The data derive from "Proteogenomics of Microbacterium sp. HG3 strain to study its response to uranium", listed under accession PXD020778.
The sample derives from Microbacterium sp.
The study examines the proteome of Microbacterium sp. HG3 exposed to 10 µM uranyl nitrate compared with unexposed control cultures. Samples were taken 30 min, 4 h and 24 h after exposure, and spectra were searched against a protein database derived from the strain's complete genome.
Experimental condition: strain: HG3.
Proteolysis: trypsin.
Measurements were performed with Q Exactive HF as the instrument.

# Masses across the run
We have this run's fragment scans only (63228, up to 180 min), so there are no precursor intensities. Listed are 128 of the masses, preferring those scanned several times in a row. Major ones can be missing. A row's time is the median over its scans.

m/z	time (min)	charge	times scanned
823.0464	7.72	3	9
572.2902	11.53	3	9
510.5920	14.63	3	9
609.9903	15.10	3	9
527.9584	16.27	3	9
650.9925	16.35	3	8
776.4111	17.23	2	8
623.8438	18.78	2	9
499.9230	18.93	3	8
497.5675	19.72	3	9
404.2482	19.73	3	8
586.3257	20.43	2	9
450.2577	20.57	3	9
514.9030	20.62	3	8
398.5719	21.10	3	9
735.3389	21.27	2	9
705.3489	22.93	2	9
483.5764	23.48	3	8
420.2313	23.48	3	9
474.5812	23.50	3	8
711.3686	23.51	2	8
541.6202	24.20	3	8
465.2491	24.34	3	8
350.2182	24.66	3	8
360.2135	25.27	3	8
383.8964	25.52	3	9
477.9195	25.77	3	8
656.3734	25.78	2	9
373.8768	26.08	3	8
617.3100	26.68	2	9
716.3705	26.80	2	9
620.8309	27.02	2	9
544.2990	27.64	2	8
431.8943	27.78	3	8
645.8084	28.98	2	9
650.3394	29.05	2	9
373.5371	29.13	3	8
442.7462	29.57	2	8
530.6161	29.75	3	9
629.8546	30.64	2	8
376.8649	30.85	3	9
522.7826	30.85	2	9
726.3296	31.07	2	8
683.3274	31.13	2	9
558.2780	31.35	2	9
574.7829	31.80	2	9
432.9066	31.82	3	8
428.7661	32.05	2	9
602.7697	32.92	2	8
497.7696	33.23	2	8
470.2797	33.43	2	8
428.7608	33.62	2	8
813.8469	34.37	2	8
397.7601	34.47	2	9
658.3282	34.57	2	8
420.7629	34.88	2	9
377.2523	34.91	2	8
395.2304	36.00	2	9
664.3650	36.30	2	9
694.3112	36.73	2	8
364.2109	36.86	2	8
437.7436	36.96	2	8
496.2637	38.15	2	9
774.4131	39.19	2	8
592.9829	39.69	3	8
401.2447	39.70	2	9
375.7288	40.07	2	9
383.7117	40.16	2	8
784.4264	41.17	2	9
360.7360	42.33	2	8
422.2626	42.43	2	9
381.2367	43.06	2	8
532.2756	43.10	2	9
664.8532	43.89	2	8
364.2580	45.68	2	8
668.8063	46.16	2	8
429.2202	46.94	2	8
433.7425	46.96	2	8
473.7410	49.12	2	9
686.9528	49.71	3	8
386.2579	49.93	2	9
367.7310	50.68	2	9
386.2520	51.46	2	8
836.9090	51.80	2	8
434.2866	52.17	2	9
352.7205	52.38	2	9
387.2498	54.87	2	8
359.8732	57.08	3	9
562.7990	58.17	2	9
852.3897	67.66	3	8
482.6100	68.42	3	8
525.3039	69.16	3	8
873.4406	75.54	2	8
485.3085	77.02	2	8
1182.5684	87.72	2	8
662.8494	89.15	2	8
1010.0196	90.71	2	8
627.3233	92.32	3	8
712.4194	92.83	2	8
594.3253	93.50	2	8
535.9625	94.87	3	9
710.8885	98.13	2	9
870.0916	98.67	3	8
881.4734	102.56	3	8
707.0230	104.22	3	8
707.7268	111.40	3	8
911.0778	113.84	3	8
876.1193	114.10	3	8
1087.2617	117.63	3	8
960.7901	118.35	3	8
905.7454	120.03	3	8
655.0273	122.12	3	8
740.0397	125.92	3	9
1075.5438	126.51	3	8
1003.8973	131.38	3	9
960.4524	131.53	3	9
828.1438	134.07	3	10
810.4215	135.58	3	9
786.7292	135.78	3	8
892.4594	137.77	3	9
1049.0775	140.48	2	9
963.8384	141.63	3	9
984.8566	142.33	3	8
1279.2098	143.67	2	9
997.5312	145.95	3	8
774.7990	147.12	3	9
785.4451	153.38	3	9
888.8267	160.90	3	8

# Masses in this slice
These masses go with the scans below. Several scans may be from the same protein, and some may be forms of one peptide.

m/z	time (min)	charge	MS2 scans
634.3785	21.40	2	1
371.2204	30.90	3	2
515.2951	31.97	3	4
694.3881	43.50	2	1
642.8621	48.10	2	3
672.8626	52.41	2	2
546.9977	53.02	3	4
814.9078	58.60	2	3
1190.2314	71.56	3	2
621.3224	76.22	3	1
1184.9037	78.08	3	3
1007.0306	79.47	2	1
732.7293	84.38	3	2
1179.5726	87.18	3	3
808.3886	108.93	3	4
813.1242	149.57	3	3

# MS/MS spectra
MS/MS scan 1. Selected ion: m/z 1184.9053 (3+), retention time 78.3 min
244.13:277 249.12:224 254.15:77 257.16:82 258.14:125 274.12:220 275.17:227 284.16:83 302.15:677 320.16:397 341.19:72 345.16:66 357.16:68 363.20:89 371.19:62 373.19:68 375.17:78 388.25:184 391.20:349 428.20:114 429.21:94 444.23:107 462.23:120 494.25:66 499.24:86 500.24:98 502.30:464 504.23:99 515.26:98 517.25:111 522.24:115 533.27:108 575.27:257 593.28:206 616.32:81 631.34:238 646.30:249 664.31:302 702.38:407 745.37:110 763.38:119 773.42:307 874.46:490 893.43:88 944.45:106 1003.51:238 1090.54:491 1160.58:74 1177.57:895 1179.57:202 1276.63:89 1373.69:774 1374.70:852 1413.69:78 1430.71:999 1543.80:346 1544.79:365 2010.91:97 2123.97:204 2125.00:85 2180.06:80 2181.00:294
Best candidate: FTAAMAAVEATDPM(+15.99)RDDTVLGPVSSETAAENLQK
ID confidence: near certain, 99%
Also possible: none found
Assignments: 244.13 internal-TAA, 249.12 b2, 254.15 internal-GPV, 257.16 y2-H2O, 258.14 y2-NH3, 274.12 internal-AAM, 275.17 y2, 284.16 internal-PVS, 302.15 b3-H2O, 320.16 b3, 341.19 internal-GPVS, 345.16 internal-AAMA, 363.20 a4, 371.19 internal-AAVE, 373.19 b4-H2O, 375.17 internal-TAAM, 388.25 y3, 391.20 b4, 494.25 a5, 502.30 y4, 504.23 b5-H2O, 522.24 b5, 575.27 b6-H2O, 593.28 b6, 631.34 y5, 646.30 b7-H2O, 664.31 b7, 702.38 y6, 745.37 b8-H2O, 763.38 b8, 773.42 y7, 874.46 y8, 1003.51 y9, 1090.54 y10, 1177.57 y11, 1179.57 b23-H2O²⁺, 1276.63 y12, 1373.69 y13, 1374.70 y13 M+1, 1413.69 y14-NH3, 1430.71 y14, 1543.80 y15

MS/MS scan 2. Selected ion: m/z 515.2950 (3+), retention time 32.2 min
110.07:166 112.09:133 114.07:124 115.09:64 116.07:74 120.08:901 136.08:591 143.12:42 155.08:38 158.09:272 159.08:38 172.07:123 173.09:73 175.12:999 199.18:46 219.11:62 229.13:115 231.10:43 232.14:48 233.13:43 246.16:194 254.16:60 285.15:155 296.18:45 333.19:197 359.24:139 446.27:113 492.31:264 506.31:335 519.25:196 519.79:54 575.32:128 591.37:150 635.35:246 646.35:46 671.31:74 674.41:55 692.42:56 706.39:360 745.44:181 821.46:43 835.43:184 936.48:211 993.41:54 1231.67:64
Best candidate: RRPVVTEAEFLAR
ID confidence: near certain, 99%
Also possible: none found
Protein: Ribonuclease E (MLI01_09690, A0A4Y4B779, Microbacterium maritypicum)
Assignments: 112.09 Imm-R-NH3, 120.08 Imm-F, 158.09 y1-NH3, 175.12 y1, 229.13 y2-NH3, 231.10 internal-TE, 246.16 y2, 254.16 internal-RP, 296.18 b2-NH3, 359.24 y3, 492.31 b4-NH3, 506.31 y4, 519.79 b9²⁺, 591.37 b5-NH3, 635.35 y5, 692.42 b6-NH3, 706.39 y6, 821.46 b7-NH3, 835.43 y7, 936.48 y8, 1231.67 y11

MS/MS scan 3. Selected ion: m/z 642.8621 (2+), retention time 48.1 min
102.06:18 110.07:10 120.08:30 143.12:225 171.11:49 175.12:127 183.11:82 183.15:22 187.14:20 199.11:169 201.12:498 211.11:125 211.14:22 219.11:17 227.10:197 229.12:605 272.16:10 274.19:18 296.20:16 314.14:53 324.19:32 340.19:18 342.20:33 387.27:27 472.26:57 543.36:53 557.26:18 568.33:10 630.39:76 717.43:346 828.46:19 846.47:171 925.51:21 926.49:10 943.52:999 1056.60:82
Best candidate: EVLPESSGVIVR
ID confidence: near certain, 99%
Also possible: none found
Protein: Ribonuclease E (MLI01_09690, A0A4Y4B779, Microbacterium maritypicum)
Assignments: 102.06 a1, 175.12 y1, 183.15 internal-LP-CO, 199.11 internal-PE-CO, 201.12 a2, 211.11 b2-H2O, 211.14 internal-LP, 227.10 internal-PE, 229.12 b2, 274.19 y2, 314.14 internal-PES, 324.19 b3-H2O, 340.19 internal-LPE, 342.20 b3, 387.27 y3, 472.26 y9²⁺, 543.36 y5, 557.26 internal-PESSGV, 630.39 y6, 717.43 y7, 828.46 y8-H2O, 846.47 y8, 925.51 y9-H2O, 926.49 y9-NH3, 943.52 y9, 1056.60 y10

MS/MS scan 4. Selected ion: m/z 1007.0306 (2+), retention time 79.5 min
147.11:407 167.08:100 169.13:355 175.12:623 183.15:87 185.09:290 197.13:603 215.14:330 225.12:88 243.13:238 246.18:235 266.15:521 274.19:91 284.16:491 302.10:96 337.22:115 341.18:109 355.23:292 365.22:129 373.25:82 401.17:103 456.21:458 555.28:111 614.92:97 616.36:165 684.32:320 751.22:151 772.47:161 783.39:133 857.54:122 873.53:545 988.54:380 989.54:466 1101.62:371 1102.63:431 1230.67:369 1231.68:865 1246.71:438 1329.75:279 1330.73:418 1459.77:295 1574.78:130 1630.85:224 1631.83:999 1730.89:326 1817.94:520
Best candidate: VPSVGDEVELDTGTLQVVR
ID confidence: near certain, 99%
Also possible: none found
Assignments: 167.08 internal-PS-H2O, 169.13 a2, 175.12 y1, 185.09 internal-PS, 197.13 b2, 215.14 internal-TL, 225.12 internal-EL-H2O, 243.13 internal-EL, 266.15 b3-H2O, 274.19 y2, 284.16 b3, 302.10 internal-GDE, 341.18 internal-PSVG, 365.22 b4-H2O, 373.25 y3, 401.17 internal-VGDE, 456.21 internal-PSVGD, 555.28 b6, 684.32 b7, 772.47 y7, 783.39 b8, 873.53 y8, 988.54 y9, 989.54 y9 M+1, 1101.62 y10, 1102.63 y10 M+1, 1230.67 y11, 1329.75 y12, 1630.85 y15

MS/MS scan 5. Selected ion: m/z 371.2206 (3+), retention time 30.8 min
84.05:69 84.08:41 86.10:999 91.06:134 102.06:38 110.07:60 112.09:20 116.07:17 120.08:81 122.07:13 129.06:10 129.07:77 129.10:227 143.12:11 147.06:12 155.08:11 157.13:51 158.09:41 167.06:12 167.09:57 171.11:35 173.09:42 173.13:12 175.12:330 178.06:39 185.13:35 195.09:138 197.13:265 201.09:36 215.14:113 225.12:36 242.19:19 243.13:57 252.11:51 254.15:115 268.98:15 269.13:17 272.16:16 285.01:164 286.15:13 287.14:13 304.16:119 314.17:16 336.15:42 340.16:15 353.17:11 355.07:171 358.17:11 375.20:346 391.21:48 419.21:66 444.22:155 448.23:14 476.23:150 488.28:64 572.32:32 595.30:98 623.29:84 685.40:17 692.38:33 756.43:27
Best candidate: IELALKPGDR
ID confidence: near certain, 99%
Also possible: none found
Protein: Ribonuclease E (MLI01_09690, A0A4Y4B779, Microbacterium maritypicum)
Assignments: 84.05 Imm-E-H2O, 84.08 Imm-K-NH3, 86.10 Imm-L/I, 102.06 Imm-E, 112.09 Imm-R-NH3, 158.09 y1-NH3, 175.12 y1, 215.14 a2, 225.12 b2-H2O, 243.13 b2, 314.17 internal-ELA, 444.22 y4, 572.32 y5, 685.40 y6

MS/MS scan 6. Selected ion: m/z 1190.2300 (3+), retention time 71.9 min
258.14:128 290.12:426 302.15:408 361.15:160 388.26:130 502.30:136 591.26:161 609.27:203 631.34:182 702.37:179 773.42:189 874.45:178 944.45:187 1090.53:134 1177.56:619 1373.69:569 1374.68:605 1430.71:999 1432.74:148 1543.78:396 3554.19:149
Relative to scan 1, this peptide measures about 15.97 Da heavier. The peaks in common include scan 1's y6, y7, y8, y10, y11, y13, y14 and y15.
Best candidate: FTAAM(+15.99)AAVEATDPM(+15.99)RDDTVLGPVSSETAAENLQK
ID confidence: very likely, 90%
Also possible: none found
Assignments: 258.14 y2-NH3, 290.12 internal-AAM(+15.99), 302.15 b3-H2O, 361.15 internal-AAM(+15.99)A, 388.26 y3, 502.30 y4, 591.26 b6-H2O, 609.27 b6, 631.34 y5, 702.37 y6, 773.42 y7, 874.45 y8, 1090.53 y10, 1177.56 y11, 1373.69 y13, 1374.68 y13 M+1, 1430.71 y14, 1543.78 y15

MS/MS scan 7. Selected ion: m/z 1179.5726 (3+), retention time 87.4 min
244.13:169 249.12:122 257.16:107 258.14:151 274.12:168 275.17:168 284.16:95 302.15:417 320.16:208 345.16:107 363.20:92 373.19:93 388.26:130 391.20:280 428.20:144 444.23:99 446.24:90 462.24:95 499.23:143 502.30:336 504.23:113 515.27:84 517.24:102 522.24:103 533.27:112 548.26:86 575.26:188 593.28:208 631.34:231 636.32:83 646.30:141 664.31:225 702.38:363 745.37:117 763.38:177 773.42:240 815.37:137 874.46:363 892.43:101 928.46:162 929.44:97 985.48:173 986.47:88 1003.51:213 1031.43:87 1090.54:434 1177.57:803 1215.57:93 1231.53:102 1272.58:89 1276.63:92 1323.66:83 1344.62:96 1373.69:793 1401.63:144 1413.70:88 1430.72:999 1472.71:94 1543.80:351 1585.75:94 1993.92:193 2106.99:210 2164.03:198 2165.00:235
Relative to scan 1, the neutral mass is about 16.00 Da lighter. The peaks in common include that scan's y8, y9, y10, y11, y12, y13, y14 and y15.
Best candidate: FTAAMAAVEATDPMRDDTVLGPVSSETAAENLQK
ID confidence: near certain, 99%
Also possible: none found
Assignments: 244.13 internal-TAA, 249.12 b2, 257.16 y2-H2O, 258.14 y2-NH3, 274.12 internal-AAM, 275.17 y2, 284.16 internal-PVS, 302.15 b3-H2O, 320.16 b3, 345.16 internal-AAMA, 363.20 a4, 373.19 b4-H2O, 388.26 y3, 391.20 b4, 502.30 y4, 504.23 b5-H2O, 522.24 b5, 575.26 b6-H2O, 593.28 b6, 631.34 y5, 636.32 a7, 646.30 b7-H2O, 664.31 b7, 702.38 y6, 745.37 b8-H2O, 763.38 b8, 773.42 y7, 874.46 y8, 892.43 b9, 985.48 y9-H2O, 986.47 y9-NH3, 1003.51 y9, 1090.54 y10, 1177.57 y11, 1215.57 b24-NH3²⁺, 1276.63 y12, 1373.69 y13, 1413.70 y14-NH3, 1430.72 y14, 1472.71 y28²⁺, 1543.80 y15, 1993.92 b19, 2106.99 b20, 2164.03 b21

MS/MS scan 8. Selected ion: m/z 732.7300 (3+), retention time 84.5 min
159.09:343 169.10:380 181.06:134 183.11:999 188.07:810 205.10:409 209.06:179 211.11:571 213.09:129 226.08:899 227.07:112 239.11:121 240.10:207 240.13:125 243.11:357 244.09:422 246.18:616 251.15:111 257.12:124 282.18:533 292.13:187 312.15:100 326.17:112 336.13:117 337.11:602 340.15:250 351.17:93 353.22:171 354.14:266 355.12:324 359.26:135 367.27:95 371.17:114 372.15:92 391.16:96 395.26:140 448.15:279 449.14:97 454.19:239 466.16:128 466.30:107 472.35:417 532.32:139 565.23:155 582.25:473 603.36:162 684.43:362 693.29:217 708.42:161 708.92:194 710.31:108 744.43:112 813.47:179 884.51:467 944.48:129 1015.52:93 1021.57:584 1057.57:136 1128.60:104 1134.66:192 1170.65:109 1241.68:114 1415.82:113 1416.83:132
Best candidate: (-17.03)-QVENQQAPALLHAEPDLLVK
ID confidence: near certain, 99%
Also possible: none found
Protein: Ribonuclease E (MLI01_09690, A0A4Y4B779, Microbacterium maritypicum)
Assignments: 183.11 a2, 211.11 b2, 240.13 internal-APA, 246.18 y2, 282.18 internal-PAL, 312.15 a3, 326.17 internal-PDL, 340.15 b3, 353.22 internal-APAL, 354.14 internal-ENQ-H2O, 359.26 y3, 371.17 internal-NQQ, 372.15 internal-ENQ, 395.26 internal-PALL, 454.19 b4, 472.35 y4, 532.32 internal-PALLH, 565.23 b5-NH3, 582.25 b5, 603.36 internal-PALLHA, 684.43 y6, 693.29 b6-NH3, 708.42 y13²⁺, 708.92 y13²⁺ M+1, 710.31 b6, 813.47 y7, 884.51 y8, 1021.57 y9, 1134.66 y10, 1415.82 y13, 1416.83 y13 M+1

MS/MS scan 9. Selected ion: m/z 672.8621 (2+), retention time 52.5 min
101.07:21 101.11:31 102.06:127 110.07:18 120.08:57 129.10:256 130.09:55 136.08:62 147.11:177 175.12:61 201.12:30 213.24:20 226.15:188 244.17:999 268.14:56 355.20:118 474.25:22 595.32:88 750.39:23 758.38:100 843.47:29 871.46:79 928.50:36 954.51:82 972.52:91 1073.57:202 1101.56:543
Best candidate: (-17.03)-QRVVEYITEPK
ID confidence: near certain, 99%
Also possible: none found
Protein: Ribonuclease E (MLI01_09690, A0A4Y4B779, Microbacterium maritypicum)
Assignments: 101.07 Imm-Q, 101.11 Imm-K, 102.06 Imm-E, 129.10 y1-H2O, 130.09 y1-NH3, 136.08 Imm-Y, 147.11 y1, 226.15 y2-H2O, 244.17 y2, 268.14 b2, 355.20 y3-H2O, 474.25 y4, 595.32 b5, 758.38 b6, 843.47 a7, 871.46 b7, 954.51 b8-H2O, 972.52 b8, 1073.57 a9, 1101.56 b9

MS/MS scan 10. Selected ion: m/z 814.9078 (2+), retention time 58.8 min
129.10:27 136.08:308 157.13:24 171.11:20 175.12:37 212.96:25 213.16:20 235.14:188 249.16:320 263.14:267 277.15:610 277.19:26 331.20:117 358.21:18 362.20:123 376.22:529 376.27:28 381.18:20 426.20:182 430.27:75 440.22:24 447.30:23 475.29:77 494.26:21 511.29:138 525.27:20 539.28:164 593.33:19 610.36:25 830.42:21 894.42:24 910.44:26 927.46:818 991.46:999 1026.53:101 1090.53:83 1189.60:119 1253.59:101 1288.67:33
Best candidate: YLVYVPGGSM(+15.99)NGISR
ID confidence: very likely, 90%
Also possible: none found
Protein: Ribonuclease E (MLI01_09690, A0A4Y4B779, Microbacterium maritypicum)
Assignments: 136.08 Imm-Y, 171.11 internal-GI, 175.12 y1, 213.16 internal-LV, 235.14 internal-VY-CO, 249.16 a2, 263.14 internal-VY, 277.15 b2, 358.21 b3-H2O, 362.20 internal-VYV, 376.22 b3, 511.29 a4, 539.28 b4, 894.42 y9, 927.46 y10-CH4SO, 991.46 y10, 1026.53 y11-CH4SO, 1090.53 y11, 1253.59 y12

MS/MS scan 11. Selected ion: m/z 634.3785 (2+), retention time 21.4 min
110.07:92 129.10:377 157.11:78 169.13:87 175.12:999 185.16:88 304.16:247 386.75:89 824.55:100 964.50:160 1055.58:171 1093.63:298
Best candidate: RIELALKPGDR
ID confidence: toss-up, 60%
Also possible: none of these (toss-up, 40%)
Protein: Ribonuclease E (MLI01_09690, A0A4Y4B779, Microbacterium maritypicum), if the peptide is right
Assignments: 157.11 y1-H2O, 175.12 y1, 824.55 b7, 1093.63 b10

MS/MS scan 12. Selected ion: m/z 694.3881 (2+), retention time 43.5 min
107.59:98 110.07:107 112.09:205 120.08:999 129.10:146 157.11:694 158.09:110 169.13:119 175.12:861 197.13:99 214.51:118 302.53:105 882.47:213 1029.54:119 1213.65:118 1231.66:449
Best candidate: RPVVTEAEFLAR
ID confidence: very likely, 90%
Also possible: none found
Protein: Ribonuclease E (MLI01_09690, A0A4Y4B779, Microbacterium maritypicum)
Assignments: 112.09 Imm-R-NH3, 120.08 Imm-F, 157.11 y1-H2O, 158.09 y1-NH3, 169.13 internal-PV-CO, 175.12 y1, 197.13 internal-PV, 882.47 b8, 1029.54 b9, 1213.65 b11, 1231.66 y11

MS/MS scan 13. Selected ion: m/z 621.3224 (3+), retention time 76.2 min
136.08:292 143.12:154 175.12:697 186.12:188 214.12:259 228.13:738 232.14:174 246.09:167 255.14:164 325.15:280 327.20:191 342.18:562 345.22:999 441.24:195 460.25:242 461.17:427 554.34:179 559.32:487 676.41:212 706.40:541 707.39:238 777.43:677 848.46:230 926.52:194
Best candidate: VQNVLPSM(+15.99)EAAFVDIGR
ID confidence: near certain, 99%
Also possible: none found
Protein: Ribonuclease E (MLI01_09690, A0A4Y4B779, Microbacterium maritypicum)
Assignments: 175.12 y1, 186.12 internal-NV-CO, 214.12 internal-NV, 228.13 b2, 232.14 y2, 325.15 b3-NH3, 327.20 internal-NVL, 342.18 b3, 345.22 y3, 441.24 b4, 460.25 y4, 554.34 b5, 559.32 y5, 706.40 y6, 777.43 y7, 848.46 y8

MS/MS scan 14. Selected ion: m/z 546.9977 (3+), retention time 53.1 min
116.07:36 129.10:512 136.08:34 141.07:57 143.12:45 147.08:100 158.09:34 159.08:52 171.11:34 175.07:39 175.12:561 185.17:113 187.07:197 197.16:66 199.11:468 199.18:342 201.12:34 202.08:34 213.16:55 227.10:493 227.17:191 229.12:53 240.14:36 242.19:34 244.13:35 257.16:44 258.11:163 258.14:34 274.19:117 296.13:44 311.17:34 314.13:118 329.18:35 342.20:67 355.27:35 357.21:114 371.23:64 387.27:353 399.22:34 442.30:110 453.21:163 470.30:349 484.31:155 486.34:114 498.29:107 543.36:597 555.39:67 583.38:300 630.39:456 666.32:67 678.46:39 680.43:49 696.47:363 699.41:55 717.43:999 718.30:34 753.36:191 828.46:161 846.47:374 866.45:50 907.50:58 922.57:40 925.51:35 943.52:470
Compared with scan 3, this peptide measures about 354.26 Da heavier. The peaks in common include scan 3's y1, y2, y3, y5, y6, y7, y8 and y9. Moved by the same mass: scan 3's b2 to 583.38 (b5 here), b3 to 696.47 (b6 here).
Best candidate: ILKEVLPESSGVIVR
ID confidence: near certain, 99%
Also possible: none found
Protein: Ribonuclease E (MLI01_09690, A0A4Y4B779, Microbacterium maritypicum)
Assignments: 147.08 internal-SS-CO, 158.09 y1-NH3, 175.07 internal-SS, 175.12 y1, 185.17 internal-VL-CO, 199.11 internal-PE-CO, 199.18 a2, 201.12 internal-EV-CO, 213.16 internal-VL, 227.10 internal-PE, 227.17 b2, 229.12 internal-EV, 242.19 internal-LK, 244.13 internal-SGV, 257.16 y2-NH3, 274.19 y2, 296.13 internal-PES-H2O, 314.13 internal-PES, 342.20 internal-EVL, 355.27 b3, 357.21 internal-KEV, 371.23 internal-LKE, 387.27 y3, 470.30 internal-LKEV, 484.31 b4, 486.34 y4, 543.36 y5, 555.39 a5, 583.38 b5, 630.39 y6, 678.46 b6-H2O, 696.47 b6, 699.41 y7-H2O, 717.43 y7, 828.46 y8-H2O, 846.47 y8, 922.57 b8, 925.51 y9-H2O, 943.52 y9

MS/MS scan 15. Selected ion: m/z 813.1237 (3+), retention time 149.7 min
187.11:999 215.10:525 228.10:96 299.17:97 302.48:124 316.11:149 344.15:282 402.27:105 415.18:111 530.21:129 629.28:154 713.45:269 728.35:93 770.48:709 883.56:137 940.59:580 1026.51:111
Best candidate: DVEADVVLNAITGSIGLGPTLAALK
ID confidence: near certain, 99%
Also possible: none found
Assignments: 187.11 a2, 215.10 b2, 299.17 internal-LNA, 316.11 internal-EAD, 344.15 b3, 402.27 y4, 415.18 b4, 530.21 b5, 629.28 b6, 713.45 y7, 728.35 b7, 770.48 y8, 883.56 y9, 940.59 y10, 1026.51 b10

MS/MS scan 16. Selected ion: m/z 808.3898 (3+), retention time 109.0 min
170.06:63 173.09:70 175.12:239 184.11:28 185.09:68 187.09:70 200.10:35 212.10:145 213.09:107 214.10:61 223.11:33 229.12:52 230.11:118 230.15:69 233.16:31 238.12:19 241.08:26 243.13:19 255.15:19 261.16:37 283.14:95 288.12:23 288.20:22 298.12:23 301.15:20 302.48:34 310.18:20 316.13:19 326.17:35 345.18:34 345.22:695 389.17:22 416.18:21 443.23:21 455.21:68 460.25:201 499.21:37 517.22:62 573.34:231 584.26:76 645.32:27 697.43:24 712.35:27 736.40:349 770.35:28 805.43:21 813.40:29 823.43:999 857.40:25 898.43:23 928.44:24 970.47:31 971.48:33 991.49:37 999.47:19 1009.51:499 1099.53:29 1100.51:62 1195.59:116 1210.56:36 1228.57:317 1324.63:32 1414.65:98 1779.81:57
Best candidate: GATADTKPDIEEWWSYLDGLR
ID confidence: near certain, 99%
Also possible: none found
Assignments: 173.09 internal-AT, 175.12 y1, 185.09 internal-PD-CO, 212.10 b3-H2O, 213.09 internal-PD, 229.12 internal-DI, 230.11 b3, 230.15 internal-TK, 243.13 internal-IE, 283.14 b4-H2O, 288.12 internal-TAD, 288.20 y2, 298.12 internal-EW-H2O, 301.15 b4, 316.13 internal-EW, 326.17 internal-PDI, 345.18 internal-DTK, 345.22 y3, 389.17 internal-TADT, 416.18 b5, 443.23 y4-NH3, 455.21 internal-PDIE, 460.25 y4, 499.21 b6-H2O, 517.22 b6, 573.34 y5, 584.26 internal-PDIEE, 645.32 b7, 736.40 y6, 823.43 y7, 857.40 b9, 991.49 y8-H2O, 1009.51 y8, 1099.53 b11, 1195.59 y9, 1210.56 b12-H2O, 1228.57 b12, 1324.63 y10, 1414.65 b13

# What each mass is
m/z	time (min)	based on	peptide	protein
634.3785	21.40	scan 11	RIELALKPGDR (uncertain)	Ribonuclease E (A0A4Y4B779), if the peptide is right
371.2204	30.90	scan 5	IELALKPGDR	Ribonuclease E (A0A4Y4B779)
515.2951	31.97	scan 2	RRPVVTEAEFLAR	Ribonuclease E (A0A4Y4B779)
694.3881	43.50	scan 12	RPVVTEAEFLAR	Ribonuclease E (A0A4Y4B779)
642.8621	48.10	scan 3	EVLPESSGVIVR	Ribonuclease E (A0A4Y4B779)
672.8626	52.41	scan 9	(-17.03)-QRVVEYITEPK	Ribonuclease E (A0A4Y4B779)
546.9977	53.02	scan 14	ILKEVLPESSGVIVR	Ribonuclease E (A0A4Y4B779)
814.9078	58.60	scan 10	YLVYVPGGSM(+15.99)NGISR	Ribonuclease E (A0A4Y4B779)
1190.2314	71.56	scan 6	FTAAM(+15.99)AAVEATDPM(+15.99)RDDTVLGPVSSETAAENLQK	-
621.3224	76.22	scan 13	VQNVLPSM(+15.99)EAAFVDIGR	Ribonuclease E (A0A4Y4B779)
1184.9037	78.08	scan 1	FTAAMAAVEATDPM(+15.99)RDDTVLGPVSSETAAENLQK	-
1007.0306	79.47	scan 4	VPSVGDEVELDTGTLQVVR	-
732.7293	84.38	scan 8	(-17.03)-QVENQQAPALLHAEPDLLVK	Ribonuclease E (A0A4Y4B779)
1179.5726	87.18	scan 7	FTAAMAAVEATDPMRDDTVLGPVSSETAAENLQK	-
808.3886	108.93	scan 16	GATADTKPDIEEWWSYLDGLR	-
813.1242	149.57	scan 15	DVEADVVLNAITGSIGLGPTLAALK	-

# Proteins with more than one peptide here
- Scans 2, 3, 5, 8, 9, 10, 12, 13 and 14: 9 peptides of Ribonuclease E (MLI01_09690, A0A4Y4B779, Microbacterium maritypicum). These scans cover residues 244-254, 278-290, 339-355, 380-389, 416-430, 443-457 and 485-504 of its 871 residues. Scan 11 may belong here too.